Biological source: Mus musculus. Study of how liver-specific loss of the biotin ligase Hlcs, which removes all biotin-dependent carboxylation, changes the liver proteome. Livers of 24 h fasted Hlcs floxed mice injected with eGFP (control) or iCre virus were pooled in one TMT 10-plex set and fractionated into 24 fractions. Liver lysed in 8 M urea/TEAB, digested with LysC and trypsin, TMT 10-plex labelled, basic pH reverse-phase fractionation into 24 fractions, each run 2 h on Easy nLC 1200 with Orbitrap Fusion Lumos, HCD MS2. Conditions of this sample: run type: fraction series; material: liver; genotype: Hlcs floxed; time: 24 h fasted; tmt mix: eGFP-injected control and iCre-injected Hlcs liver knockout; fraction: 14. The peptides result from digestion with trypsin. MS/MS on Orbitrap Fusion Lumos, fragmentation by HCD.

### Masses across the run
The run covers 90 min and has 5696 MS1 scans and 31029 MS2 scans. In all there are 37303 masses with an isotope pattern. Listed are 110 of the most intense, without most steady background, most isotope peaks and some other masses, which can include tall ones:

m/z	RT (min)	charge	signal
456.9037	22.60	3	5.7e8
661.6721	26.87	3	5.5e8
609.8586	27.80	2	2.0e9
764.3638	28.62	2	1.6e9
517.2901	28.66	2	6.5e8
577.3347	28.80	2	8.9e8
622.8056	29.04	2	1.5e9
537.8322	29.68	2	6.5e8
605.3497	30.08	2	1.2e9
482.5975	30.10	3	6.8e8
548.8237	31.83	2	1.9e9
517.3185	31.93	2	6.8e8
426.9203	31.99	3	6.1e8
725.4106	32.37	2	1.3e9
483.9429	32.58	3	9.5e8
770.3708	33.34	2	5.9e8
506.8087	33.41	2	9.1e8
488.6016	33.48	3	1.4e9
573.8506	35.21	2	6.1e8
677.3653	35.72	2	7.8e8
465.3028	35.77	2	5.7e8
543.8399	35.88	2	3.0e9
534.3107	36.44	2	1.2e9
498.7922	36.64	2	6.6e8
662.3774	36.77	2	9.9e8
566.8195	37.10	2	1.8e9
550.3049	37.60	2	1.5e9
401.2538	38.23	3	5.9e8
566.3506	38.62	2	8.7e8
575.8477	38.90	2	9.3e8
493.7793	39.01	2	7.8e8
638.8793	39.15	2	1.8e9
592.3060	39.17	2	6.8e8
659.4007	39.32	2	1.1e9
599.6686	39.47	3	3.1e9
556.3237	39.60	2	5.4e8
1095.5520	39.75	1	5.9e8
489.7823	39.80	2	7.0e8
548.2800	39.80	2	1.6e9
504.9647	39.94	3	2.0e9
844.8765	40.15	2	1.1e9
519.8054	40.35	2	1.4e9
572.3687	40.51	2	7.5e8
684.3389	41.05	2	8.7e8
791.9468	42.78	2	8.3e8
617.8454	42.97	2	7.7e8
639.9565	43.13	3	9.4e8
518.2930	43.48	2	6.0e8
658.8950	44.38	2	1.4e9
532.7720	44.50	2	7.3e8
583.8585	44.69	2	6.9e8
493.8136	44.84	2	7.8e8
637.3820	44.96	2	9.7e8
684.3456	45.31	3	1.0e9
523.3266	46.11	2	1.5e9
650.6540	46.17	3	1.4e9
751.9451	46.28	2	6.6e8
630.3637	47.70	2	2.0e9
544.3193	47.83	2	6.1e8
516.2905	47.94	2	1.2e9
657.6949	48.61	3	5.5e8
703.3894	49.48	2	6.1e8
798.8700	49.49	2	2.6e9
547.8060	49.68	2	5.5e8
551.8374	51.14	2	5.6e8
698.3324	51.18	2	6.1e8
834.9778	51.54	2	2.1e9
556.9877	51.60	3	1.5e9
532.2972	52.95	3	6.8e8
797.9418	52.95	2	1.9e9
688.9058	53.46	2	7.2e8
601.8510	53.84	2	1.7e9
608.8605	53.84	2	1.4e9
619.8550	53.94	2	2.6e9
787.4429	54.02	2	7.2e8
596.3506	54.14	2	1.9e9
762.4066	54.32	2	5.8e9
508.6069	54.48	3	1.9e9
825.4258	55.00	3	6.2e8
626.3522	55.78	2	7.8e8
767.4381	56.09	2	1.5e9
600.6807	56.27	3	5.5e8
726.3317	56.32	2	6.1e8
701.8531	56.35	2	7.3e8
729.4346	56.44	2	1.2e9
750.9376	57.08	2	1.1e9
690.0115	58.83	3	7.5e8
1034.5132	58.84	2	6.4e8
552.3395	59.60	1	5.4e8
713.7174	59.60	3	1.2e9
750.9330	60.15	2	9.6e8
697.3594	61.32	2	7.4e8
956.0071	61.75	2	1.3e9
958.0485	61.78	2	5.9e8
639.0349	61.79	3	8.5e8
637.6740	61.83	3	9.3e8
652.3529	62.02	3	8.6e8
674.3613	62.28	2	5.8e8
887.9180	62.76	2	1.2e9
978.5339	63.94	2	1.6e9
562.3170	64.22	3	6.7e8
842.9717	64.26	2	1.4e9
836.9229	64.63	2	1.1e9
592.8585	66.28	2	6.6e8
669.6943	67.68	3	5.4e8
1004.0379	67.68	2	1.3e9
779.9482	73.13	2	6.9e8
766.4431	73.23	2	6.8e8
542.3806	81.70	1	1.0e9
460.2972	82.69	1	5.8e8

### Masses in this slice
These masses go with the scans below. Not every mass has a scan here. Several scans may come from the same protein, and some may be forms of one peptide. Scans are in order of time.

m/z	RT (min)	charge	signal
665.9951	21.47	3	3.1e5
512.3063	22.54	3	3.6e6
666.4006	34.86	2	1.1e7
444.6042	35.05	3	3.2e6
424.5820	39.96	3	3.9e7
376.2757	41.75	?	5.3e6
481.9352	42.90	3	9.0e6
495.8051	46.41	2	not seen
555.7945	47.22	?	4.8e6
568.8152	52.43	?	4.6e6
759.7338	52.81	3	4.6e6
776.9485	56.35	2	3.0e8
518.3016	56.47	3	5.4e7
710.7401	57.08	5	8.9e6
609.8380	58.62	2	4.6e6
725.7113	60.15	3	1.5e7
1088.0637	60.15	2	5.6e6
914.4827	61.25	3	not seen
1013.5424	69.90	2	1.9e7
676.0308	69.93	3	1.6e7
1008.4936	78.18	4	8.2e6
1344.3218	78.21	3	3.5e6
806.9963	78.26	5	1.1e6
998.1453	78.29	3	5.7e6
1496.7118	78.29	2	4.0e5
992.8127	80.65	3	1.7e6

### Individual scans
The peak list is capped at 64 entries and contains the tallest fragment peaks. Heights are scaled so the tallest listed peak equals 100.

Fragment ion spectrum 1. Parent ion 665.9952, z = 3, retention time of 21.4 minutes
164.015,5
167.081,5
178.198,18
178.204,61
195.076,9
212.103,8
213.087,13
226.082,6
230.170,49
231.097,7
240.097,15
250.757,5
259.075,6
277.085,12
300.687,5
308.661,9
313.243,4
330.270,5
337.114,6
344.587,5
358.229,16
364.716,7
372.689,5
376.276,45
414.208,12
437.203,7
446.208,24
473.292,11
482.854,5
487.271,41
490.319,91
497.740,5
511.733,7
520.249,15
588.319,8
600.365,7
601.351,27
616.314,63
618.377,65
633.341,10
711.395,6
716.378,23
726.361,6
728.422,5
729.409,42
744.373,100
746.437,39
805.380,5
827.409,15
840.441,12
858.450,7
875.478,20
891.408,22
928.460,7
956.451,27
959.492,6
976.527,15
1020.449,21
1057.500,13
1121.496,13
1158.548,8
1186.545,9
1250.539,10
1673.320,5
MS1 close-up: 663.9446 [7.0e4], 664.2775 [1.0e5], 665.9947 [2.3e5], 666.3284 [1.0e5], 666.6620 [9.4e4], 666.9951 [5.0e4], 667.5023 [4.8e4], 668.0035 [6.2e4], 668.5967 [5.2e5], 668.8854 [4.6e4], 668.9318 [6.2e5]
Match: [TMT6plex]-QEEQM[Oxidation]ETEQQNK[TMT6plex]
Estimated probability: 0.99
From: PC4 and SFRS1-interacting protein (Psip1, Q99JF8)
What each peak is: internal-ET-H2O at 213.087 | tag ion at 230.170 | internal-ET at 231.097 | internal-M[Oxidation]E-H2O at 259.075 | internal-M[Oxidation]E at 277.085 | b(1) at 358.229 | y(1) at 376.276 | y(2)-NH3 at 473.292 | b(2) at 487.271 | y(2) at 490.319 | a(3) at 588.319 | y(3)-H2O at 600.365 | y(3)-NH3 at 601.351 | b(3) at 616.314 | y(3) at 618.377 | a(4) at 716.378 | b(4)-H2O at 726.361 | y(4)-H2O at 728.422 | y(4)-NH3 at 729.409 | b(4) at 744.373 | y(4) at 746.437 | b(5)-CH4SO at 827.409 | y(5)-NH3 at 858.450 | y(5) at 875.478 | b(5) at 891.408 | b(6)-CH4SO at 956.451 | y(6)-NH3 at 959.492 | y(6) at 976.527 | b(6) at 1020.449 | b(7)-CH4SO at 1057.500 | b(7) at 1121.496 | b(8)-CH4SO at 1186.545 | b(8) at 1250.539

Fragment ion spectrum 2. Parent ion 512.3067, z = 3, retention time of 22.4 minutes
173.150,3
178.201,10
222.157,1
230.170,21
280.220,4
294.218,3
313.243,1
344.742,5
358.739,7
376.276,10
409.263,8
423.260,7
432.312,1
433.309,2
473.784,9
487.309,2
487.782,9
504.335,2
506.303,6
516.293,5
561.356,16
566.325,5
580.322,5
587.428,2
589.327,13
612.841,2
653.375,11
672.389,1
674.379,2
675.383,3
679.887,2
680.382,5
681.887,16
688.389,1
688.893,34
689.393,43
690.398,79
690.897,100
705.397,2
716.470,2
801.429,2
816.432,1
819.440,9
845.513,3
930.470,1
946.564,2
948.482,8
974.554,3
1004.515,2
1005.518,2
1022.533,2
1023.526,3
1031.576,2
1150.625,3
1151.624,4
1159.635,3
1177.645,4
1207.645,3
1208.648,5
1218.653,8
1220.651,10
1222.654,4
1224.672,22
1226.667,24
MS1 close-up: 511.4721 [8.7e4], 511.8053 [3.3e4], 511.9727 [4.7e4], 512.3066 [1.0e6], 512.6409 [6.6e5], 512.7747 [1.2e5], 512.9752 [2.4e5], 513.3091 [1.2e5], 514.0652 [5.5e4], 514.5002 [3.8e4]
Match: [TMT6plex]-K[TMT6plex]EEEGQK[TMT6plex]
Estimated probability: 0.99
From: PC4 and SFRS1-interacting protein (Psip1, Q99JF8)
What each peak is: tag ion at 230.170 | b(1)^2+ at 294.218 | b(2)^2+ at 358.739 | y(1) at 376.276 | b(3)^2+ at 423.260 | y(2)-NH3 at 487.309 | b(4)^2+ at 487.782 | y(2) at 504.335 | prec-H2O^3+ at 506.303 | b(5)^2+ at 516.293 | y(3) at 561.356 | b(6)^2+ at 580.322 | b(1) at 587.428 | y(4)-H2O at 672.389 | y(4) at 690.398 | b(2) at 716.470 | y(5)-H2O at 801.429 | y(5) at 819.440 | b(3) at 845.513 | y(6)-H2O at 930.470 | a(4) at 946.564 | y(6) at 948.482 | b(4) at 974.554 | b(5) at 1031.576 | b(6) at 1159.635

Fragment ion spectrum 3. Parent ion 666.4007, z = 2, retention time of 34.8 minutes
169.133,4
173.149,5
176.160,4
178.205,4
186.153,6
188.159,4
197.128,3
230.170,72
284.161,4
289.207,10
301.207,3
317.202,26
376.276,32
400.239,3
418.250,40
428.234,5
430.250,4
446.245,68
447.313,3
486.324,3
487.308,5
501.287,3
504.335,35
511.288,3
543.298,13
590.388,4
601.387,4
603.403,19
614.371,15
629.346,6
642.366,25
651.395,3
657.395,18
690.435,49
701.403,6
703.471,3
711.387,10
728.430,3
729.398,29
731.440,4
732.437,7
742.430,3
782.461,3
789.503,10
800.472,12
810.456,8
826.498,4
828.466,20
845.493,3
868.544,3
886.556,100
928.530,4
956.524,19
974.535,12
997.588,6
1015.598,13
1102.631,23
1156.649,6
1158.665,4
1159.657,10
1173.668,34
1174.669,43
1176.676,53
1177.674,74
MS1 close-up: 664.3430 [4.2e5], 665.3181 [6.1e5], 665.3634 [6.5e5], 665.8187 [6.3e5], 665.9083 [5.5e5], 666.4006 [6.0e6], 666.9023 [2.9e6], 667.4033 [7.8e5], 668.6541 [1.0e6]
Match: [TMT6plex]-SEPVSVQK[TMT6plex]
Estimated probability: 0.99
From: PDZ and LIM domain protein 5 (Pdlim5, Q8CI51)
What each peak is: internal-PV-CO at 169.133 | internal-PV at 197.128 | tag ion at 230.170 | internal-PVS at 284.161 | a(1) at 289.207 | b(1) at 317.202 | y(1) at 376.276 | a(2) at 418.250 | b(2)-H2O at 428.234 | b(2) at 446.245 | y(2)-H2O at 486.324 | y(2)-NH3 at 487.308 | y(2) at 504.335 | internal-PVSVQ at 511.288 | b(3) at 543.298 | y(3) at 603.403 | a(4) at 614.371 | b(4) at 642.366 | prec-H2O^2+ at 657.395 | y(4) at 690.435 | a(5) at 701.403 | b(5)-H2O at 711.387 | b(5) at 729.398 | y(5) at 789.503 | a(6) at 800.472 | b(6)-H2O at 810.456 | b(6) at 828.466 | y(6)-H2O at 868.544 | y(6) at 886.556 | a(7) at 928.530 | b(7) at 956.524 | y(7)-H2O at 997.588 | y(7) at 1015.598

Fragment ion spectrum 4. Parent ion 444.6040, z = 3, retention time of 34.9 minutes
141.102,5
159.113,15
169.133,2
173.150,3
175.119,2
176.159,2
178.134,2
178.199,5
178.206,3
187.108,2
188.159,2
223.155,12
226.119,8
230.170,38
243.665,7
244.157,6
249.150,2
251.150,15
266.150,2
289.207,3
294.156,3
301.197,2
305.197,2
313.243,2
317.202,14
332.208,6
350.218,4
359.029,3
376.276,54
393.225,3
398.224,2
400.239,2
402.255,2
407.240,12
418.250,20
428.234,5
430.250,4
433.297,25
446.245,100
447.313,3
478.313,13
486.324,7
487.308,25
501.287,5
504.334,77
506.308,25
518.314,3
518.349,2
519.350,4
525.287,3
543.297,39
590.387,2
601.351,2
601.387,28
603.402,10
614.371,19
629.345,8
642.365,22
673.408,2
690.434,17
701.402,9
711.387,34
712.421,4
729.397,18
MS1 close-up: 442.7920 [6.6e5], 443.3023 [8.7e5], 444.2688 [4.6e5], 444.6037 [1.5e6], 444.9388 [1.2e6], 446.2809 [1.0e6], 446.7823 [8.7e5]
The same neutral mass as scan 3, in a different charge state and at about the same time. Shared peaks include that scan's b(2), b(3), b(4), b(5), y(1), y(2), y(3) and y(4).
Match: [TMT6plex]-SEPVSVQK[TMT6plex]
Estimated probability: 0.99
From: PDZ and LIM domain protein 5 (Pdlim5, Q8CI51)
What each peak is: internal-VS-CO at 159.113 | internal-VS at 187.108 | tag ion at 230.170 | y(2)-NH3^2+ at 244.157 | a(1) at 289.207 | b(1) at 317.202 | y(1) at 376.276 | a(2) at 418.250 | b(2)-H2O at 428.234 | b(2) at 446.245 | y(2)-H2O at 486.324 | y(2)-NH3 at 487.308 | y(2) at 504.334 | b(3)-H2O at 525.287 | b(3) at 543.297 | y(3) at 603.402 | a(4) at 614.371 | b(4) at 642.365 | y(4)-NH3 at 673.408 | y(4) at 690.434 | a(5) at 701.402 | b(5)-H2O at 711.387 | b(5) at 729.397

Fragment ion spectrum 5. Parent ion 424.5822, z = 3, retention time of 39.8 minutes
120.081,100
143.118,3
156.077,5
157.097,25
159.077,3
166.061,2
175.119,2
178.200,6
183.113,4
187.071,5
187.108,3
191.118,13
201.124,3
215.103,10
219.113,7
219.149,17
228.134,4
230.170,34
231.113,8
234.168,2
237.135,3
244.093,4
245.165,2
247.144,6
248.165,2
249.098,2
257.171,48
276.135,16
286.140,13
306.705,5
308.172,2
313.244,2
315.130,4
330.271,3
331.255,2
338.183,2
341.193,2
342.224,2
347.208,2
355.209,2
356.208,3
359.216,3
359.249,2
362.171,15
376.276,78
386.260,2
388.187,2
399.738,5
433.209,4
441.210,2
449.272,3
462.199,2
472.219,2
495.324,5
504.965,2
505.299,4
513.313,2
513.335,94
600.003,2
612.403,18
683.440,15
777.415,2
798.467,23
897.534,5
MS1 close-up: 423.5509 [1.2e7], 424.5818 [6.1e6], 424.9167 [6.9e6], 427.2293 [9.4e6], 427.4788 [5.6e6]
Match: VGAFVDAVHK[TMT6plex]
Estimated probability: 0.99
From: Uroporphyrinogen decarboxylase (Urod, P70697)
What each peak is: immonium F at 120.081 | b(2) at 157.097 | internal-DA-CO at 159.077 | internal-DA at 187.071 | internal-VD-CO at 187.108 | internal-AF-CO at 191.118 | internal-VD at 215.103 | internal-AF at 219.113 | internal-FV-CO at 219.149 | b(3) at 228.134 | tag ion at 230.170 | internal-VH at 237.135 | internal-FV at 247.144 | y(2)^2+ at 257.171 | internal-GAF at 276.135 | internal-VDA at 286.140 | y(3)^2+ at 306.705 | internal-AVH at 308.172 | y(4)^2+ at 342.224 | y(1)-NH3 at 359.249 | internal-FVD at 362.171 | y(1) at 376.276 | y(5)^2+ at 399.738 | internal-AFVD at 433.209 | y(6)^2+ at 449.272 | y(2)-H2O at 495.324 | y(2) at 513.335 | y(3) at 612.403 | y(4) at 683.440 | y(5) at 798.467 | y(6) at 897.534

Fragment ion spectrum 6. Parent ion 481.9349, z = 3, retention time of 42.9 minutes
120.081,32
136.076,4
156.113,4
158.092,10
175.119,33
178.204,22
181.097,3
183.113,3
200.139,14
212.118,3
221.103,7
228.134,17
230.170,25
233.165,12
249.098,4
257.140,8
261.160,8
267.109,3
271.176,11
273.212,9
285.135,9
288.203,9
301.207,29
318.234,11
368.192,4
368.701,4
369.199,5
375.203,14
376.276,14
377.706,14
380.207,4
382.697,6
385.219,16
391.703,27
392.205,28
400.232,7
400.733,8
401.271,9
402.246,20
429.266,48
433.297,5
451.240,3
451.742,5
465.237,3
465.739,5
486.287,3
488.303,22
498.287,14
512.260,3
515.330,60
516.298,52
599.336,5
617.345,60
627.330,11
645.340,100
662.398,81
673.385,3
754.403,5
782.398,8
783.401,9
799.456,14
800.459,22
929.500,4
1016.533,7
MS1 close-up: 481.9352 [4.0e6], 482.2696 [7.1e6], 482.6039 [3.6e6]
Match: [TMT6plex]-AQSEHFINLR
Estimated probability: 0.99
From: Calpain-1 catalytic subunit (Capn1, O35350)
What each peak is: immonium F at 120.081 | y(1)-NH3 at 158.092 | y(1) at 175.119 | internal-IN-CO at 200.139 | internal-IN at 228.134 | tag ion at 230.170 | internal-FI-CO at 233.165 | internal-EH-H2O at 249.098 | internal-HF-CO at 257.140 | internal-FI at 261.160 | internal-EH at 267.109 | y(2)-NH3 at 271.176 | a(1) at 273.212 | internal-HF at 285.135 | y(2) at 288.203 | b(1) at 301.207 | internal-FIN at 375.203 | b(5)-H2O^2+ at 382.697 | y(3)-NH3 at 385.219 | b(5)^2+ at 391.703 | y(6)^2+ at 400.232 | a(2) at 401.271 | y(3) at 402.246 | b(2) at 429.266 | b(6)^2+ at 465.237 | a(3) at 488.303 | b(3)-H2O at 498.287 | internal-HFIN at 512.260 | y(4) at 515.330 | b(3) at 516.298 | a(4) at 617.345 | b(4)-H2O at 627.330 | b(4) at 645.340 | y(5) at 662.398 | a(5) at 754.403 | b(5) at 782.398 | y(6) at 799.456

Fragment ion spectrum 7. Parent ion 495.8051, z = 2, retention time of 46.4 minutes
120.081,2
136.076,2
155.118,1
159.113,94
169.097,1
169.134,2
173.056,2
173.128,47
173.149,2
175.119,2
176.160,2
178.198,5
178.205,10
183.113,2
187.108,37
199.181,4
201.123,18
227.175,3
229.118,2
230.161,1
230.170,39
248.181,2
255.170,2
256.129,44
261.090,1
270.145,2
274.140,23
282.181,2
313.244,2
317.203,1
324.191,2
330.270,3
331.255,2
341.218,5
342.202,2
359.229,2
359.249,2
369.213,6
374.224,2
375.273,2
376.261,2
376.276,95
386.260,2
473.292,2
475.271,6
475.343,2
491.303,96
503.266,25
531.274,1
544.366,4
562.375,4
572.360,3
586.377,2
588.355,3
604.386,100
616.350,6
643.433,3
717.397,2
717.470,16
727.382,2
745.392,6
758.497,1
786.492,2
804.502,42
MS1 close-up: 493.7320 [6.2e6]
Match: SVSLLDK[TMT6plex]
Estimated probability: 0.99
From: Leucyl-cystinyl aminopeptidase (Lnpep, Q8C129) (or a close relative)
What each peak is: a(2) at 159.113 | b(2)-H2O at 169.097 | internal-SL-CO at 173.128 | internal-SL-H2O at 183.113 | b(2) at 187.108 | internal-LL-CO at 199.181 | internal-SL at 201.123 | internal-LL at 227.175 | internal-LD at 229.118 | tag ion at 230.170 | b(3)-H2O at 256.129 | b(3) at 274.140 | internal-LLD at 342.202 | y(1)-NH3 at 359.249 | b(4)-H2O at 369.213 | y(1) at 376.276 | y(2)-H2O at 473.292 | y(2) at 491.303 | y(3)-H2O at 586.377 | y(3) at 604.386 | y(4) at 717.470 | y(5)-H2O at 786.492 | y(5) at 804.502

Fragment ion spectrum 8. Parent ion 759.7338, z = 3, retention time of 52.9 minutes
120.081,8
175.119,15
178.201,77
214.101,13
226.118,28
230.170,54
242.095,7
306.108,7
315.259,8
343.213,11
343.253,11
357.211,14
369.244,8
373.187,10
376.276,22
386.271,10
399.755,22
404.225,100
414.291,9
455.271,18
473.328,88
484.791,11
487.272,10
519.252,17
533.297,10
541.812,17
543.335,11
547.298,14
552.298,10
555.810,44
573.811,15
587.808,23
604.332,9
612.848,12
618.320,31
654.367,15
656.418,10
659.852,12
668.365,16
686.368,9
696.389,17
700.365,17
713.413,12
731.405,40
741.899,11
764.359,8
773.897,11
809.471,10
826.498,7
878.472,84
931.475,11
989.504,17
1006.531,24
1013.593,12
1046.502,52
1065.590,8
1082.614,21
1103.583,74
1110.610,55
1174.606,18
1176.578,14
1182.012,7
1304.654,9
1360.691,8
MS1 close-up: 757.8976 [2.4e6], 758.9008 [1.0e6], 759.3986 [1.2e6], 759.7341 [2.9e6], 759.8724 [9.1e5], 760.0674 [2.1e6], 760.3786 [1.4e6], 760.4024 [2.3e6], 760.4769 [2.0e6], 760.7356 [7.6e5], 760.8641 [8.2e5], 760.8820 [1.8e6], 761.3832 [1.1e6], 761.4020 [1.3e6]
Match: [TMT6plex]-RPTELM[Oxidation]SNPQFIVDGATR
Estimated probability: 0.99
From: Calpain-1 catalytic subunit (Capn1, O35350)
What each peak is: immonium F at 120.081 | y(1) at 175.119 | internal-PQ at 226.118 | tag ion at 230.170 | b(4)^2+ at 357.211 | internal-PQF at 373.187 | b(1) at 386.271 | y(4) at 404.225 | b(6)^2+ at 487.272 | y(5) at 519.252 | y(10)^2+ at 552.298 | b(8)^2+ at 587.808 | y(6) at 618.320 | b(4)-NH3 at 696.389 | b(10)^2+ at 700.365 | b(4) at 713.413 | y(7) at 731.405 | b(11)^2+ at 773.897 | b(5)-NH3 at 809.471 | b(5) at 826.498 | y(8) at 878.472 | y(9)-NH3 at 989.504 | y(9) at 1006.531 | y(10) at 1103.583 | b(8)-CH4SO at 1110.610 | b(8) at 1174.606 | y(12) at 1304.654

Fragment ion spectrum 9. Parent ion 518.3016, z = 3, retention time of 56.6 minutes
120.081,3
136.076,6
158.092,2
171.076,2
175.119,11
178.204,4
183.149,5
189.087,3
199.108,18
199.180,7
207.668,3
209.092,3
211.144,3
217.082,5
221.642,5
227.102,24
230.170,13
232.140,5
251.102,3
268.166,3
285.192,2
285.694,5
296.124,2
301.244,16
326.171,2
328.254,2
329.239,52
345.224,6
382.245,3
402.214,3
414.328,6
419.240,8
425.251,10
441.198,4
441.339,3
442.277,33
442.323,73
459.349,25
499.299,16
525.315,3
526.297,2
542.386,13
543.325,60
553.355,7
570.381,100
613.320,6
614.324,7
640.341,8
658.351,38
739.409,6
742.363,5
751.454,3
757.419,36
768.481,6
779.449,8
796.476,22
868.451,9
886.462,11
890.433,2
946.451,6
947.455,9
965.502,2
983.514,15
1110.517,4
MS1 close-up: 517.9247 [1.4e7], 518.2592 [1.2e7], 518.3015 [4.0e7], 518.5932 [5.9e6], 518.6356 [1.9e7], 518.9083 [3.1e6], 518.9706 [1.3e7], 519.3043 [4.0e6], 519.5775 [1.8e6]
Match: [TMT6plex]-VIQPEVDTPLGR
Estimated probability: 0.99
From: Carboxylesterase 3B (Ces3b, Q8VCU1)
What each peak is: y(1)-NH3 at 158.092 | y(1) at 175.119 | internal-PL-CO at 183.149 | internal-DT-CO at 189.087 | internal-TP at 199.108 | internal-PE-H2O at 209.092 | internal-PL at 211.144 | internal-DT at 217.082 | y(4)^2+ at 221.642 | internal-PE at 227.102 | tag ion at 230.170 | y(2) at 232.140 | internal-PLG at 268.166 | a(1) at 301.244 | internal-PEV at 326.171 | b(1) at 329.239 | y(3) at 345.224 | a(2) at 414.328 | y(4)-NH3 at 425.251 | internal-PEVD at 441.198 | y(4) at 442.277 | b(2) at 442.323 | y(5)-H2O at 525.315 | y(5)-NH3 at 526.297 | a(3) at 542.386 | y(5) at 543.325 | b(3)-NH3 at 553.355 | b(3) at 570.381 | y(6)-H2O at 640.341 | y(6) at 658.351 | y(7)-H2O at 739.409 | y(7) at 757.419 | a(5) at 768.481 | b(5)-NH3 at 779.449 | b(5) at 796.476 | y(8)-H2O at 868.451 | y(8) at 886.462 | y(9)-H2O at 965.502 | y(9) at 983.514

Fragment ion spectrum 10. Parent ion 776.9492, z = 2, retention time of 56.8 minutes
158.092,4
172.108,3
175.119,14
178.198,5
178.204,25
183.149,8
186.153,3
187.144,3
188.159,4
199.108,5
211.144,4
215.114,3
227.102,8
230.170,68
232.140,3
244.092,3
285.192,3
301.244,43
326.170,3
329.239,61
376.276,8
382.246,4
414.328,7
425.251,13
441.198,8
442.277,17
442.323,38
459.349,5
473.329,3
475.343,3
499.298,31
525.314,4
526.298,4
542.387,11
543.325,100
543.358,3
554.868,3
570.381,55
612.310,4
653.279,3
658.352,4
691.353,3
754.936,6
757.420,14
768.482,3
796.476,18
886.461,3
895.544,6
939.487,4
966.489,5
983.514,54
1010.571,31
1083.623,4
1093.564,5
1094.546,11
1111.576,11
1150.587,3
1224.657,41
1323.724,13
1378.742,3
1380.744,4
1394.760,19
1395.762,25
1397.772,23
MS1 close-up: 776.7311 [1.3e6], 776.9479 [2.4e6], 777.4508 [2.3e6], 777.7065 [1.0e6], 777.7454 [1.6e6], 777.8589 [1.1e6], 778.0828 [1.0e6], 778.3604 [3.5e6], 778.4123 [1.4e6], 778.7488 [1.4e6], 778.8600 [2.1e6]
Same neutral mass as scan 9, in a different charge state and at about the same time. The peaks in common include that scan's y(1), y(2), y(4), y(5), y(6), y(7), y(8) and y(9).
Match: [TMT6plex]-VIQPEVDTPLGR
Estimated probability: 0.99
From: Carboxylesterase 3B (Ces3b, Q8VCU1)
What each peak is: y(1)-NH3 at 158.092 | y(1) at 175.119 | internal-PL-CO at 183.149 | internal-TP at 199.108 | internal-PL at 211.144 | y(2)-NH3 at 215.114 | internal-PE at 227.102 | tag ion at 230.170 | y(2) at 232.140 | a(1) at 301.244 | internal-PEV at 326.170 | b(1) at 329.239 | a(2) at 414.328 | y(4)-NH3 at 425.251 | internal-PEVD at 441.198 | y(4) at 442.277 | b(2) at 442.323 | y(5)-H2O at 525.314 | y(5)-NH3 at 526.298 | a(3) at 542.387 | y(5) at 543.325 | b(3) at 570.381 | y(6) at 658.352 | y(7) at 757.420 | a(5) at 768.482 | b(5) at 796.476 | y(8) at 886.461 | b(6) at 895.544 | y(9)-NH3 at 966.489 | y(9) at 983.514 | b(7) at 1010.571 | y(10)-H2O at 1093.564 | y(10)-NH3 at 1094.546 | y(10) at 1111.576 | y(11) at 1224.657

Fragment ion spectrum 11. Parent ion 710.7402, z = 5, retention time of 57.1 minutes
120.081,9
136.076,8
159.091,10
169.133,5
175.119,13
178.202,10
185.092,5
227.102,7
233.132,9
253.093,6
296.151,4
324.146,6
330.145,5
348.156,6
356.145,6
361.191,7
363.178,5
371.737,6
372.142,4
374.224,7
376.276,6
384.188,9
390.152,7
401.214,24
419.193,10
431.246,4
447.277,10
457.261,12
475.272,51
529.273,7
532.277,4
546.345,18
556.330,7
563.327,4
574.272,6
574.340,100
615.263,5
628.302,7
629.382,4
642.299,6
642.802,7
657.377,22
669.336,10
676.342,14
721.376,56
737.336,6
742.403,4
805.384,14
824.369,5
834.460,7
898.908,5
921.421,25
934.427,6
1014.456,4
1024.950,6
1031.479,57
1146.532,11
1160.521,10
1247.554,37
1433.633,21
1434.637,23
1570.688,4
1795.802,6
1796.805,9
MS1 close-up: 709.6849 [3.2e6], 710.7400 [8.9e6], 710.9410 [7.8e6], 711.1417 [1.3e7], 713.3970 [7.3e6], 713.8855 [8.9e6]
Match: [TMT6plex]-GSTVM[Oxidation]IPSYALHHDPQHWSEPEEFQPER
Estimated probability: 0.99
From: Cytochrome P450 3A11 (Cyp3a11, Q64459)
What each peak is: immonium F at 120.081 | immonium Y at 136.076 | immonium W at 159.091 | y(1) at 175.119 | internal-PS at 185.092 | internal-EP at 227.102 | internal-HD at 253.093 | internal-HW-CO at 296.151 | internal-HW at 324.146 | internal-PSY-H2O at 330.145 | internal-PSY at 348.156 | internal-EPE at 356.145 | internal-PQH at 363.178 | b(2) at 374.224 | y(3)-NH3 at 384.188 | internal-HHD at 390.152 | y(3) at 401.214 | internal-PSYA at 419.193 | a(3) at 447.277 | b(3)-H2O at 457.261 | b(3) at 475.272 | y(4) at 529.273 | internal-PSYAL at 532.277 | a(4) at 546.345 | b(4)-H2O at 556.330 | b(4) at 574.340 | b(5)-CH4SO at 657.377 | internal-PSYALH at 669.336 | y(5) at 676.342 | b(5) at 721.376 | y(6) at 805.384 | b(6) at 834.460 | y(7) at 934.427 | y(8)-NH3 at 1014.456 | y(8) at 1031.479 | y(9) at 1160.521 | y(10) at 1247.554 | y(11) at 1433.633 | y(11) iso1 at 1434.637 | y(12) at 1570.688 | y(14) at 1795.802 | y(14) iso1 at 1796.805

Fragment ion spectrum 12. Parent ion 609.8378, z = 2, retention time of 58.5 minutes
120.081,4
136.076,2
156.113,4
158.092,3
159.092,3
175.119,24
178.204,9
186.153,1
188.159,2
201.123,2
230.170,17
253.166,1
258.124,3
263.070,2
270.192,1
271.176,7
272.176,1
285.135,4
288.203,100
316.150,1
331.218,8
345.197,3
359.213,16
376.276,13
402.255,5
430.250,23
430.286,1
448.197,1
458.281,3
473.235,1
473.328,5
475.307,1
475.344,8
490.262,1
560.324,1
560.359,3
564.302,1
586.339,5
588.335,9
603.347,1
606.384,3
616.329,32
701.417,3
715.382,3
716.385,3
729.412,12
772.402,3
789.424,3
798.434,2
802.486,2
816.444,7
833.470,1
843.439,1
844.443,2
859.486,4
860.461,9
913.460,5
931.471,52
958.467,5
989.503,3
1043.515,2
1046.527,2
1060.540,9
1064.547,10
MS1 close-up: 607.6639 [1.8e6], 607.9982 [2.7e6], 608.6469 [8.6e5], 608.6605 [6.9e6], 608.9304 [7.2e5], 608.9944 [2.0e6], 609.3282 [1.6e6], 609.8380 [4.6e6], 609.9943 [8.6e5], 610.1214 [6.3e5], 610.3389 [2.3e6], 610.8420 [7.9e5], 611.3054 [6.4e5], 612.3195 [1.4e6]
Match: [TMT6plex]-EAWISDIR
Estimated probability: 0.99
From: Coronin-7 (Coro7, Q9D2V7)
What each peak is: y(1)-NH3 at 158.092 | immonium W at 159.092 | y(1) at 175.119 | internal-IS at 201.123 | tag ion at 230.170 | internal-AW at 258.124 | y(2)-H2O at 270.192 | y(2)-NH3 at 271.176 | y(2) at 288.203 | internal-ISD at 316.150 | a(1) at 331.218 | b(1) at 359.213 | a(2) at 402.255 | b(2) at 430.250 | y(4)-NH3 at 473.235 | y(4) at 490.262 | a(3) at 588.335 | y(5) at 603.347 | b(3) at 616.329 | a(4) at 701.417 | b(4) at 729.412 | y(6)-NH3 at 772.402 | y(6) at 789.424 | b(5)-H2O at 798.434 | b(5) at 816.444 | y(7)-NH3 at 843.439 | y(7) at 860.461 | b(6)-H2O at 913.460 | b(6) at 931.471

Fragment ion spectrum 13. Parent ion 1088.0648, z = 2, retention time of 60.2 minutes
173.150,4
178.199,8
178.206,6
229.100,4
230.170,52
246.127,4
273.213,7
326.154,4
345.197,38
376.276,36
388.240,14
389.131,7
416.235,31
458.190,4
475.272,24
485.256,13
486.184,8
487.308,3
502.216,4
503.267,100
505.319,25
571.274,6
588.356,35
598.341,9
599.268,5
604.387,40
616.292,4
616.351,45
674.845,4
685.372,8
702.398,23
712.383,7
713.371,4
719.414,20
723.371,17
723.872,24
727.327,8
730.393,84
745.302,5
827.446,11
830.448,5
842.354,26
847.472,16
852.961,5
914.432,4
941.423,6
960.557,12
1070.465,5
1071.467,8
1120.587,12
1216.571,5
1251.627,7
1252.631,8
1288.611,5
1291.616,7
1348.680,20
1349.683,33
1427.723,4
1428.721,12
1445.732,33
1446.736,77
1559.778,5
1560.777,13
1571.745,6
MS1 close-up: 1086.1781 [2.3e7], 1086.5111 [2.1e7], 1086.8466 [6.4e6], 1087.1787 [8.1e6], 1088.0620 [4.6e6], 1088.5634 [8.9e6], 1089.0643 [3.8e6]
Match: [TMT6plex]-DASINPPMC[Carbamidomethyl]LQDVEK[TMT6plex]
Estimated probability: 0.99
From: Carboxylesterase 3B (Ces3b, Q8VCU1)
What each peak is: internal-PM at 229.100 | tag ion at 230.170 | internal-PPM at 326.154 | b(1) at 345.197 | y(1) at 376.276 | a(2) at 388.240 | internal-PMC[Carbamidomethyl] at 389.131 | b(2) at 416.235 | a(3) at 475.272 | b(3)-H2O at 485.256 | internal-PPMC[Carbamidomethyl] at 486.184 | y(2)-H2O at 487.308 | internal-PMC[Carbamidomethyl]L at 502.216 | b(3) at 503.267 | y(2) at 505.319 | a(4) at 588.356 | b(4)-H2O at 598.341 | internal-PPMC[Carbamidomethyl]L at 599.268 | y(3) at 604.387 | b(4) at 616.351 | y(9)^2+ at 674.845 | a(5) at 702.398 | b(5)-H2O at 712.383 | b(5)-NH3 at 713.371 | y(4) at 719.414 | y(10)^2+ at 723.371 | y(10)^2+ iso1 at 723.872 | internal-PPMC[Carbamidomethyl]LQ at 727.327 | b(5) at 730.393 | internal-PMC[Carbamidomethyl]LQD at 745.302 | b(6) at 827.446 | y(5)-NH3 at 830.448 | y(5) at 847.472 | y(6) at 960.557 | y(7) at 1120.587 | y(8) at 1251.627 | y(8) iso1 at 1252.631 | y(9) at 1348.680 | y(10)-H2O at 1427.723 | y(10) at 1445.732 | y(11) at 1559.778 | b(12) at 1571.745

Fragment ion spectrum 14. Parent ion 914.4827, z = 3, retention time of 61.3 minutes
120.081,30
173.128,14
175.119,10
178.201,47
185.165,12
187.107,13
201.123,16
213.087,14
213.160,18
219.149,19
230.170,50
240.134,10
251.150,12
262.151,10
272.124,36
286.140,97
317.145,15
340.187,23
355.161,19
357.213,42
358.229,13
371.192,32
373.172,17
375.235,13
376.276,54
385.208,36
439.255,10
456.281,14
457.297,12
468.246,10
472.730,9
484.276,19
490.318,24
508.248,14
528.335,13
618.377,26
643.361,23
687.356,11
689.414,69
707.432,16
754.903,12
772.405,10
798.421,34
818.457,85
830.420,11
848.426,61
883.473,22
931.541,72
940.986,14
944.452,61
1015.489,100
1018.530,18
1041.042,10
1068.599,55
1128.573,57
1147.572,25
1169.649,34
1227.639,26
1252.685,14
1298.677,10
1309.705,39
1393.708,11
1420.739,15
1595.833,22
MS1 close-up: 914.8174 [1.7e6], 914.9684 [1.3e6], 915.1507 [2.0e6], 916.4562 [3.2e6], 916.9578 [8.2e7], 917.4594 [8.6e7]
Match: IGDVVLSIDGISAQGM[Oxidation]THLEAQNK[TMT6plex]
Estimated probability: 0.99
From: PDZ and LIM domain protein 5 (Pdlim5, Q8CI51)
What each peak is: tag ion at 230.170 | internal-GDV at 272.124 | b(3) at 286.140 | a(4) at 357.213 | internal-GDVV at 371.192 | internal-SIDG at 373.172 | y(1) at 376.276 | b(4) at 385.208 | a(5) at 456.281 | b(5) at 484.276 | y(2) at 490.318 | y(3) at 618.377 | y(10)^2+ at 687.356 | y(4) at 689.414 | y(13)-CH4SO^2+ at 798.421 | y(5) at 818.457 | y(13)^2+ at 830.420 | y(6) at 931.541 | y(7) at 1068.599 | b(12) at 1169.649 | y(9)-CH4SO at 1252.685 | y(9)-H2O at 1298.677 | y(10)-CH4SO at 1309.705 | y(13)-CH4SO at 1595.833

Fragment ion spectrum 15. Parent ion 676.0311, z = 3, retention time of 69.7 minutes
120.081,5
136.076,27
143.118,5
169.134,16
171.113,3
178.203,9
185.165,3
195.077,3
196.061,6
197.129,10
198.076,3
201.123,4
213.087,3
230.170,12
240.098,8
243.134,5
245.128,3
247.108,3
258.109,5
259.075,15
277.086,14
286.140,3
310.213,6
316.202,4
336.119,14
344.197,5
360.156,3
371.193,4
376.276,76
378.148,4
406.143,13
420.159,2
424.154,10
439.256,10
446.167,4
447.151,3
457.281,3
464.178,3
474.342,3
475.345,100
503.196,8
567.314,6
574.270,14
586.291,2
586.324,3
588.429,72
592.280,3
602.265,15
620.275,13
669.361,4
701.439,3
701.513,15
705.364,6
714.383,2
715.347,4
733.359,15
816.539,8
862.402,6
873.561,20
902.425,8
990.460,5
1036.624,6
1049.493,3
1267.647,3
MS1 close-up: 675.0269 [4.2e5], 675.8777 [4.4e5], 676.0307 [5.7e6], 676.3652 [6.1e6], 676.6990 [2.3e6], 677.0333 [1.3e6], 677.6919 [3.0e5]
Match: EM[Oxidation]FPVIEQYGDILVK[TMT6plex]
Estimated probability: 0.99
From: Cytochrome P450 3A11 (Cyp3a11, Q64459) (or a close relative)
What each peak is: immonium F at 120.081 | immonium Y at 136.076 | internal-PV-CO at 169.134 | internal-PV at 197.129 | b(2)-CH4SO at 213.087 | tag ion at 230.170 | internal-EQ-H2O at 240.098 | internal-IE at 243.134 | internal-FP at 245.128 | internal-EQ at 258.109 | b(2)-H2O at 259.075 | b(2) at 277.086 | internal-GDI at 286.140 | internal-PVI at 310.213 | internal-YGD at 336.119 | internal-FPV at 344.197 | b(3)-CH4SO at 360.156 | internal-IEQ at 371.193 | y(1) at 376.276 | b(3)-H2O at 406.143 | b(3) at 424.154 | internal-PVIE at 439.256 | internal-FPVI at 457.281 | internal-QYGD at 464.178 | y(2) at 475.345 | b(4)-H2O at 503.196 | internal-PVIEQ at 567.314 | y(3) at 588.429 | a(5) at 592.280 | b(5)-H2O at 602.265 | b(5) at 620.275 | b(6)-CH4SO at 669.361 | y(4) at 701.513 | a(6) at 705.364 | b(6)-H2O at 715.347 | b(6) at 733.359 | y(5) at 816.539 | b(7) at 862.402 | y(6) at 873.561 | b(8) at 990.460 | y(7) at 1036.624

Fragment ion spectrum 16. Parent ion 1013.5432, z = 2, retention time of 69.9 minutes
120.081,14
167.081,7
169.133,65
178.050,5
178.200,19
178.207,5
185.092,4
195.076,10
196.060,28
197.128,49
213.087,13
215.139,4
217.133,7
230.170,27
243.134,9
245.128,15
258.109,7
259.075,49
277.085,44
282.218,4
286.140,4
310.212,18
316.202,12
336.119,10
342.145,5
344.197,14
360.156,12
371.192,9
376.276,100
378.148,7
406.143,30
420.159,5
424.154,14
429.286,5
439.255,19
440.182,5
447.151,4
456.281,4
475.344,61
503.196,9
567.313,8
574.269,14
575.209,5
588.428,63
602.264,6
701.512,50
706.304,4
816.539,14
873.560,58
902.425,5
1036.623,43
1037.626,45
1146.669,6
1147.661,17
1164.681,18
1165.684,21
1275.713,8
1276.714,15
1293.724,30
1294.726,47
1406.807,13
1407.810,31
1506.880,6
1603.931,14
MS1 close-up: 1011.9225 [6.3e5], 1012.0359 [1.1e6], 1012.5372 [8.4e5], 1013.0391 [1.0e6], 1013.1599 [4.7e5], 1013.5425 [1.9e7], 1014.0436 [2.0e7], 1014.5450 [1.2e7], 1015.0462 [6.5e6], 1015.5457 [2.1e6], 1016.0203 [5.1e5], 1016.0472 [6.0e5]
The same neutral mass as scan 15, in a different charge state and at about the same time. The peaks in common include scan 15's b(3), y(1), y(2), y(3), y(4), y(5), y(6) and y(7).
Match: EM[Oxidation]FPVIEQYGDILVK[TMT6plex]
Estimated probability: 0.99
From: Cytochrome P450 3A11 (Cyp3a11, Q64459) (or a close relative)
What each peak is: immonium F at 120.081 | internal-PV-CO at 169.133 | internal-PV at 197.128 | b(2)-CH4SO at 213.087 | internal-IE-CO at 215.139 | internal-FP-CO at 217.133 | tag ion at 230.170 | internal-IE at 243.134 | internal-FP at 245.128 | internal-EQ at 258.109 | b(2)-H2O at 259.075 | b(2) at 277.085 | internal-GDI at 286.140 | internal-PVI at 310.212 | internal-YGD at 336.119 | internal-FPV at 344.197 | b(3)-CH4SO at 360.156 | internal-IEQ at 371.192 | y(1) at 376.276 | b(3)-H2O at 406.143 | b(3) at 424.154 | internal-PVIE at 439.255 | y(2) at 475.344 | b(4)-H2O at 503.196 | internal-PVIEQ at 567.313 | y(3) at 588.428 | b(5)-H2O at 602.264 | y(4) at 701.512 | y(5) at 816.539 | y(6) at 873.560 | y(7) at 1036.623 | y(7) iso1 at 1037.626 | y(8)-H2O at 1146.669 | y(8)-NH3 at 1147.661 | y(8) at 1164.681 | y(8) iso1 at 1165.684 | y(9)-H2O at 1275.713 | y(9) at 1293.724 | y(9) iso1 at 1294.726 | y(10) at 1406.807

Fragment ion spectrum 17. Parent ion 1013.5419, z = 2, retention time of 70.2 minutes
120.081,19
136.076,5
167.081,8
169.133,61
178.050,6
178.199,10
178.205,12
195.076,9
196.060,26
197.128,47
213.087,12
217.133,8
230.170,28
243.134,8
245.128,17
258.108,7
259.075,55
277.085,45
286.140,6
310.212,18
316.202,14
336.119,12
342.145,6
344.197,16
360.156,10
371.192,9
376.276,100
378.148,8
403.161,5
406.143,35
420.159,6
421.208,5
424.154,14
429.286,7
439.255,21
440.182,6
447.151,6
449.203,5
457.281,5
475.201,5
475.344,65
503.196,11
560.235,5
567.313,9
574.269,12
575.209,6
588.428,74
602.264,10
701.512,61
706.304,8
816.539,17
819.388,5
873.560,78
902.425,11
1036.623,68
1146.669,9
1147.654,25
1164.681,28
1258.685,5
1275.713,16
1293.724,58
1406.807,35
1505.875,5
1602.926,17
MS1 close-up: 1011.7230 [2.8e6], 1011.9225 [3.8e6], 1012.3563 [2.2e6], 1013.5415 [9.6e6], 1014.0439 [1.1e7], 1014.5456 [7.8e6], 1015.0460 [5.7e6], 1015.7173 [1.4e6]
Same neutral mass as scan 15, in a different charge state. Shared peaks include that scan's b(3), y(1), y(2), y(3), y(4), y(5), y(6) and y(7).
Match: EM[Oxidation]FPVIEQYGDILVK[TMT6plex]
Estimated probability: 0.99
From: Cytochrome P450 3A11 (Cyp3a11, Q64459) (or a close relative)
What each peak is: immonium F at 120.081 | immonium Y at 136.076 | internal-PV-CO at 169.133 | internal-PV at 197.128 | b(2)-CH4SO at 213.087 | internal-FP-CO at 217.133 | tag ion at 230.170 | internal-IE at 243.134 | internal-FP at 245.128 | internal-EQ at 258.108 | b(2)-H2O at 259.075 | b(2) at 277.085 | internal-GDI at 286.140 | internal-PVI at 310.212 | internal-YGD at 336.119 | internal-FPV at 344.197 | b(3)-CH4SO at 360.156 | internal-IEQ at 371.192 | y(1) at 376.276 | b(3)-H2O at 406.143 | b(3) at 424.154 | internal-PVIE at 439.255 | internal-YGDI at 449.203 | internal-FPVI at 457.281 | y(2) at 475.344 | b(4)-H2O at 503.196 | internal-PVIEQ at 567.313 | y(3) at 588.428 | b(5)-H2O at 602.264 | y(4) at 701.512 | y(5) at 816.539 | y(6) at 873.560 | y(7) at 1036.623 | y(8)-H2O at 1146.669 | y(8)-NH3 at 1147.654 | y(8) at 1164.681 | y(9)-H2O at 1275.713 | y(9) at 1293.724 | y(10) at 1406.807 | y(11) at 1505.875 | y(12) at 1602.926

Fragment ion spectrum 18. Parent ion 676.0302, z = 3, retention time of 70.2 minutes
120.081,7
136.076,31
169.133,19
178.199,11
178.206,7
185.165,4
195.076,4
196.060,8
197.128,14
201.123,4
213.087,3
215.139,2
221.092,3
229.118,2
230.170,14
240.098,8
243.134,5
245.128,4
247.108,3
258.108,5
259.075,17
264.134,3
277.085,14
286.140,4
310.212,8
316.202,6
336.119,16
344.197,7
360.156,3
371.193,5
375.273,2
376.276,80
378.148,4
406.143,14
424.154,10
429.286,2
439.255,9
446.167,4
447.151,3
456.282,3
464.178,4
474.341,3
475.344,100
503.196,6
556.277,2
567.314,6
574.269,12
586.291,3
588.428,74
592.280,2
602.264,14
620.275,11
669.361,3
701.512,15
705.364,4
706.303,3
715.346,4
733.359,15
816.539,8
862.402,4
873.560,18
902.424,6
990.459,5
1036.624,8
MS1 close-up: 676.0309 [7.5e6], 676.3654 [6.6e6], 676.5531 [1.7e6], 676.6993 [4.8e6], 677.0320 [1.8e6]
The same neutral mass as scan 17, in a different charge state and at about the same time. The peaks in common include that scan's b(3), y(1), y(2), y(3), y(4), y(5), y(6) and y(7).
Match: EM[Oxidation]FPVIEQYGDILVK[TMT6plex]
Estimated probability: 0.99
From: Cytochrome P450 3A11 (Cyp3a11, Q64459) (or a close relative)
What each peak is: immonium F at 120.081 | immonium Y at 136.076 | internal-PV-CO at 169.133 | internal-PV at 197.128 | internal-DI-CO at 201.123 | b(2)-CH4SO at 213.087 | internal-IE-CO at 215.139 | internal-YG at 221.092 | internal-DI at 229.118 | tag ion at 230.170 | internal-EQ-H2O at 240.098 | internal-IE at 243.134 | internal-FP at 245.128 | internal-EQ at 258.108 | b(2)-H2O at 259.075 | b(2) at 277.085 | internal-GDI at 286.140 | internal-PVI at 310.212 | internal-YGD at 336.119 | internal-FPV at 344.197 | b(3)-CH4SO at 360.156 | internal-IEQ at 371.193 | y(1) at 376.276 | b(3)-H2O at 406.143 | b(3) at 424.154 | internal-PVIE at 439.255 | internal-QYGD at 464.178 | y(2) at 475.344 | b(4)-H2O at 503.196 | b(5)-CH4SO at 556.277 | internal-PVIEQ at 567.314 | y(3) at 588.428 | a(5) at 592.280 | b(5)-H2O at 602.264 | b(5) at 620.275 | b(6)-CH4SO at 669.361 | y(4) at 701.512 | a(6) at 705.364 | b(6)-H2O at 715.346 | b(6) at 733.359 | y(5) at 816.539 | b(7) at 862.402 | y(6) at 873.560 | b(8) at 990.459 | y(7) at 1036.624

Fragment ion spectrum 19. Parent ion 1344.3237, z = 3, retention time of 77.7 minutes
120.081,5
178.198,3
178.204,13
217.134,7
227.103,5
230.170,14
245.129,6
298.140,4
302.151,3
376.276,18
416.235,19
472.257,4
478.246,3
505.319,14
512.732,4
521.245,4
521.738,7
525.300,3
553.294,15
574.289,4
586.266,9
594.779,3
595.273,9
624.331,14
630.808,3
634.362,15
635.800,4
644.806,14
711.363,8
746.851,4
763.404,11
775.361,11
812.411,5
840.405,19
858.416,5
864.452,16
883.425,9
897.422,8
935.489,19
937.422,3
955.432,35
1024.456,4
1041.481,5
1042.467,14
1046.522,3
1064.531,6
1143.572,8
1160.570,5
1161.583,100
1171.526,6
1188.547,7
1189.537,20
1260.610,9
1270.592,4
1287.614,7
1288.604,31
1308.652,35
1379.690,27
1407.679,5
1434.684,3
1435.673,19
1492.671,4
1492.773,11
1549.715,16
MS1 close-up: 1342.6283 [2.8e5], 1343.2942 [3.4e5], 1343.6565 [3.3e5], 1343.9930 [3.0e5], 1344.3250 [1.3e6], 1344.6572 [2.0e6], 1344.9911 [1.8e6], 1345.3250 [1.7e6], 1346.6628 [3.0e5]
Match: [TMT6plex]-ADHASEN[Deamidated]SFVFGGPFLTDESSLLAFPEATEEEK[TMT6plex]
Estimated probability: 0.99
From: Carboxylesterase 3B (Ces3b, Q8VCU1)
What each peak is: immonium F at 120.081 | internal-PF-CO at 217.134 | internal-PE at 227.103 | tag ion at 230.170 | internal-PF at 245.129 | internal-PEA at 298.140 | internal-GPF at 302.151 | y(1) at 376.276 | b(2) at 416.235 | y(2) at 505.319 | b(8)-H2O^2+ at 512.732 | b(8)^2+ at 521.738 | a(3) at 525.300 | b(3) at 553.294 | internal-PFLTD at 574.289 | b(9)-H2O^2+ at 586.266 | b(9)^2+ at 595.273 | b(4) at 624.331 | y(3) at 634.362 | b(10)-H2O^2+ at 635.800 | b(10)^2+ at 644.806 | b(5) at 711.363 | b(12)^2+ at 746.851 | y(4) at 763.404 | b(13)^2+ at 775.361 | a(6) at 812.411 | b(6) at 840.405 | y(5) at 864.452 | b(15)^2+ at 897.422 | y(6) at 935.489 | b(7)-H2O at 937.422 | b(7) at 955.432 | b(8)-H2O at 1024.456 | b(8) at 1042.467 | y(7)-H2O at 1046.522 | y(7) at 1064.531 | y(8)-H2O at 1143.572 | y(8) at 1161.583 | b(9)-H2O at 1171.526 | b(9) at 1189.537 | a(10) at 1260.610 | b(10)-H2O at 1270.592 | b(10) at 1288.604 | y(9) at 1308.652 | y(10) at 1379.690 | a(11) at 1407.679 | b(11) at 1435.673 | y(11) at 1492.773 | b(13) at 1549.715

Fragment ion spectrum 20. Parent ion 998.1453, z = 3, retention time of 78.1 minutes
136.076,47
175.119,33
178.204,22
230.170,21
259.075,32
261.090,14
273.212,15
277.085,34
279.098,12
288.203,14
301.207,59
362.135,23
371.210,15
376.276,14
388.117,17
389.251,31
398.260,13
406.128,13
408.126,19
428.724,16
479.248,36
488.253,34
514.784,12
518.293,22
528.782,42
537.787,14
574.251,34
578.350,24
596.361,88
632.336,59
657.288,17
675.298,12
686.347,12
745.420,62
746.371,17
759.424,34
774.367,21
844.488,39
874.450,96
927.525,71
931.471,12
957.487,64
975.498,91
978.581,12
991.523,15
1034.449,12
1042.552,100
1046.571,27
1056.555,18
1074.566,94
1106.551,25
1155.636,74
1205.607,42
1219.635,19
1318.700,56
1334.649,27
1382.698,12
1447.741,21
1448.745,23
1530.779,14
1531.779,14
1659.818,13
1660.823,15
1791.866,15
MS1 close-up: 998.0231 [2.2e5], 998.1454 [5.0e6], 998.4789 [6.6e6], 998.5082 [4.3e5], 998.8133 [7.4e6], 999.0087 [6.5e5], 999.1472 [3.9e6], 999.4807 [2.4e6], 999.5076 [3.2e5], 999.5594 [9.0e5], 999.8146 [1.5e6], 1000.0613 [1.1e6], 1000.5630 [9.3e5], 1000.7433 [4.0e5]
Match: [TMT6plex]-APPTYDTVMEM[Oxidation]EYLDM[Oxidation]VLNETLR
Estimated probability: 0.99
From: Cytochrome P450 3A11 (Cyp3a11, Q64459) (or a close relative)
What each peak is: immonium Y at 136.076 | y(1) at 175.119 | tag ion at 230.170 | internal-EM[Oxidation]-H2O at 259.075 | internal-ME at 261.090 | a(1) at 273.212 | internal-EM[Oxidation] at 277.085 | internal-YD at 279.098 | y(2) at 288.203 | b(1) at 301.207 | internal-DM[Oxidation]V at 362.135 | internal-EM[Oxidation]E-H2O at 388.117 | y(3) at 389.251 | b(2) at 398.260 | internal-EM[Oxidation]E at 406.128 | internal-MEM[Oxidation] at 408.126 | y(4) at 518.293 | internal-PPTYD at 574.251 | b(4)-H2O at 578.350 | b(4) at 596.361 | y(5) at 632.336 | internal-PPTYDT at 675.298 | y(6) at 745.420 | b(5) at 759.424 | y(7) at 844.488 | b(6) at 874.450 | y(8)-CH4SO at 927.525 | b(7)-H2O at 957.487 | b(7) at 975.498 | y(8) at 991.523 | y(9)-CH4SO at 1042.552 | a(8) at 1046.571 | b(8)-H2O at 1056.555 | b(8) at 1074.566 | y(9) at 1106.551 | y(10)-CH4SO at 1155.636 | b(9) at 1205.607 | y(10) at 1219.635 | y(11)-CH4SO at 1318.700 | b(10) at 1334.649 | y(11) at 1382.698 | y(12)-CH4SO at 1447.741 | y(12)-CH4SO iso1 at 1448.745

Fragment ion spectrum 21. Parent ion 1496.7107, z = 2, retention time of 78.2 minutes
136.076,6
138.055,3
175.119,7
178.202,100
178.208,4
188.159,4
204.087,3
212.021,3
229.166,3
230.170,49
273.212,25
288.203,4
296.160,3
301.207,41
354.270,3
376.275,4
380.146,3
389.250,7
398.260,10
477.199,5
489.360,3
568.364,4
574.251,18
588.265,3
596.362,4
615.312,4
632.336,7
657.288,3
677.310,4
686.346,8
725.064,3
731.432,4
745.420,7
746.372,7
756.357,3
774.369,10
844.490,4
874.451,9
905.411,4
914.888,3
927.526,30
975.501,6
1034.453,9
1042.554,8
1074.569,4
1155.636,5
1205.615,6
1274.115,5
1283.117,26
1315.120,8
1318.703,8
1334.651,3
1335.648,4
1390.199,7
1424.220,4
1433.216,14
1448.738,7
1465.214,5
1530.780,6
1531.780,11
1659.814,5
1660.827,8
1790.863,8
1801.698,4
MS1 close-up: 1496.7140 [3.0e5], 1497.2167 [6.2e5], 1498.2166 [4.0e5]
Same neutral mass as scan 20, in a different charge state and at about the same time. The peaks in common include that scan's b(9), b(10), y(1), y(2), y(3), y(5), y(6) and y(7).
Match: [TMT6plex]-APPTYDTVMEM[Oxidation]EYLDM[Oxidation]VLNETLR
Estimated probability: 0.98
From: Cytochrome P450 3A11 (Cyp3a11, Q64459) (or a close relative)
What each peak is: immonium Y at 136.076 | y(1) at 175.119 | tag ion at 230.170 | a(1) at 273.212 | y(2) at 288.203 | internal-PPT at 296.160 | b(1) at 301.207 | internal-TYD at 380.146 | y(3) at 389.250 | b(2) at 398.260 | internal-PTYD at 477.199 | a(4) at 568.364 | internal-PPTYD at 574.251 | b(4) at 596.362 | y(5)-NH3 at 615.312 | y(5) at 632.336 | internal-PTYDTV at 677.310 | y(6) at 745.420 | y(7) at 844.490 | b(6) at 874.451 | y(8)-CH4SO at 927.526 | b(7) at 975.501 | y(9)-CH4SO at 1042.554 | b(8) at 1074.569 | y(10)-CH4SO at 1155.636 | b(9) at 1205.615 | y(11)-CH4SO at 1318.703 | b(10) at 1334.651 | b(10) iso1 at 1335.648

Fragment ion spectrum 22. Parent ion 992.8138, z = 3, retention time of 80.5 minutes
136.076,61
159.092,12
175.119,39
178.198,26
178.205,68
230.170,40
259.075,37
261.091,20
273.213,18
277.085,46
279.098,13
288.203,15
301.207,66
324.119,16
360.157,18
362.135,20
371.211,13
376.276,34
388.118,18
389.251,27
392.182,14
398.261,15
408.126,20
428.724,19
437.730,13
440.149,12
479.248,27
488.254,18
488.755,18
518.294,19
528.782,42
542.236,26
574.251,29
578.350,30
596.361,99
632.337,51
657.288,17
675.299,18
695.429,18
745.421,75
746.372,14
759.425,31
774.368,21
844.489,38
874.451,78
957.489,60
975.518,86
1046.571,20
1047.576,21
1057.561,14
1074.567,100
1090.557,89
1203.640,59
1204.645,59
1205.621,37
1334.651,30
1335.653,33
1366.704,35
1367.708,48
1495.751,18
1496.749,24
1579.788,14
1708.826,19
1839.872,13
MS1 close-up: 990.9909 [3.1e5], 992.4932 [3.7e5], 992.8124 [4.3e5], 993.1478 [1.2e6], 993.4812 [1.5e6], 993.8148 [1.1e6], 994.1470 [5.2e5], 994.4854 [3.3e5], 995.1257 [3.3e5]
Against scan 21, the neutral mass is about 15.99 Da lighter. Shared peaks include that scan's b(8), b(10), y(1), y(2), y(3), y(5), y(6) and y(7).
Match: [TMT6plex]-APPTYDTVMEM[Oxidation]EYLDMVLNETLR
Estimated probability: 0.98
From: Cytochrome P450 3A11 (Cyp3a11, Q64459) (or a close relative)
What each peak is: immonium Y at 136.076 | y(1) at 175.119 | tag ion at 230.170 | internal-EM[Oxidation]-H2O at 259.075 | internal-ME at 261.091 | a(1) at 273.213 | internal-EM[Oxidation] at 277.085 | internal-YD at 279.098 | y(2) at 288.203 | b(1) at 301.207 | internal-VME at 360.157 | y(3) at 389.251 | internal-YLD at 392.182 | b(2) at 398.261 | internal-MEM[Oxidation] at 408.126 | internal-M[Oxidation]EY at 440.149 | y(4) at 518.294 | internal-PPTYD at 574.251 | b(4)-H2O at 578.350 | b(4) at 596.361 | y(5) at 632.337 | internal-PPTYDT at 675.299 | y(6) at 745.421 | b(5) at 759.425 | y(7) at 844.489 | b(6) at 874.451 | b(7)-H2O at 957.489 | a(8) at 1046.571 | a(8) iso1 at 1047.576 | b(8) at 1074.567 | y(9) at 1090.557 | y(10) at 1203.640 | y(10) iso1 at 1204.645 | b(10) at 1334.651 | b(10) iso1 at 1335.653 | y(11) at 1366.704 | y(11) iso1 at 1367.708 | y(12) at 1495.751 | y(12) iso1 at 1496.749

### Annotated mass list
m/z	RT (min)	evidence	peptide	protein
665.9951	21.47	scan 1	[TMT6plex]-QEEQM[Oxidation]ETEQQNK[TMT6plex]	Psip1
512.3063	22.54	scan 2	[TMT6plex]-K[TMT6plex]EEEGQK[TMT6plex]	Psip1
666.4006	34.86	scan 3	[TMT6plex]-SEPVSVQK[TMT6plex]	Pdlim5
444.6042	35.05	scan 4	[TMT6plex]-SEPVSVQK[TMT6plex]	Pdlim5
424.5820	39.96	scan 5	VGAFVDAVHK[TMT6plex]	Urod
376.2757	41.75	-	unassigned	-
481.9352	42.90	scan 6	[TMT6plex]-AQSEHFINLR	Capn1
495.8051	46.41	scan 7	SVSLLDK[TMT6plex]	Lnpep (or a close relative)
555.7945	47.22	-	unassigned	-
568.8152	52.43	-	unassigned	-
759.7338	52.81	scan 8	[TMT6plex]-RPTELM[Oxidation]SNPQFIVDGATR	Capn1
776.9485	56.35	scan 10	[TMT6plex]-VIQPEVDTPLGR	Ces3b
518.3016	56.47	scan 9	[TMT6plex]-VIQPEVDTPLGR	Ces3b
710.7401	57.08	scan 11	[TMT6plex]-GSTVM[Oxidation]IPSYALHHDPQHWSEPEEFQPER	Cyp3a11
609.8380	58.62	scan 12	[TMT6plex]-EAWISDIR	Coro7
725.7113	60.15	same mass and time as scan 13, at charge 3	[TMT6plex]-DASINPPMC[Carbamidomethyl]LQDVEK[TMT6plex]	Ces3b
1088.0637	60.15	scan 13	[TMT6plex]-DASINPPMC[Carbamidomethyl]LQDVEK[TMT6plex]	Ces3b
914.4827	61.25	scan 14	IGDVVLSIDGISAQGM[Oxidation]THLEAQNK[TMT6plex]	Pdlim5
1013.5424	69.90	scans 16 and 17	EM[Oxidation]FPVIEQYGDILVK[TMT6plex]	Cyp3a11 (or a close relative)
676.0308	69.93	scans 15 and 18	EM[Oxidation]FPVIEQYGDILVK[TMT6plex]	Cyp3a11 (or a close relative)
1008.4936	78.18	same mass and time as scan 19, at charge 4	[TMT6plex]-ADHASEN[Deamidated]SFVFGGPFLTDESSLLAFPEATEEEK[TMT6plex]	Ces3b
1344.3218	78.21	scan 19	[TMT6plex]-ADHASEN[Deamidated]SFVFGGPFLTDESSLLAFPEATEEEK[TMT6plex]	Ces3b
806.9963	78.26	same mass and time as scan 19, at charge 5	[TMT6plex]-ADHASEN[Deamidated]SFVFGGPFLTDESSLLAFPEATEEEK[TMT6plex]	Ces3b
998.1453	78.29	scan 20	[TMT6plex]-APPTYDTVMEM[Oxidation]EYLDM[Oxidation]VLNETLR	Cyp3a11 (or a close relative)
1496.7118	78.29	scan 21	[TMT6plex]-APPTYDTVMEM[Oxidation]EYLDM[Oxidation]VLNETLR	Cyp3a11 (or a close relative)
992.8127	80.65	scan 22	[TMT6plex]-APPTYDTVMEM[Oxidation]EYLDMVLNETLR	Cyp3a11 (or a close relative)

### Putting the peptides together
- Scans 1 and 2: 2 peptides of PC4 and SFRS1-interacting protein (Psip1, Q99JF8). These scans cover residues 232-238 and 316-327 of its 528 residues.
- Scans 3, 4 and 14: 2 peptides of PDZ and LIM domain protein 5 (Pdlim5, Q8CI51). These scans cover residues 46-69 and 90-97 of its 591 residues.
- Scans 6 and 8: 2 peptides of Calpain-1 catalytic subunit (Capn1, O35350). These scans cover residues 87-104 and 471-480 of its 713 residues.
- Scans 9, 10, 13 and 19: 3 peptides of Carboxylesterase 3B (Ces3b, Q8VCU1). These scans cover residues 34-45, 92-106 and 458-490 of its 571 residues.
- Scans 11, 15, 16, 17, 18, 20, 21 and 22: 3 peptides of Cytochrome P450 3A11 (Cyp3a11, Q64459). These scans cover residues 144-158, 344-366 and 392-419 of its 504 residues. 2 of the peptides could also come from a close relative.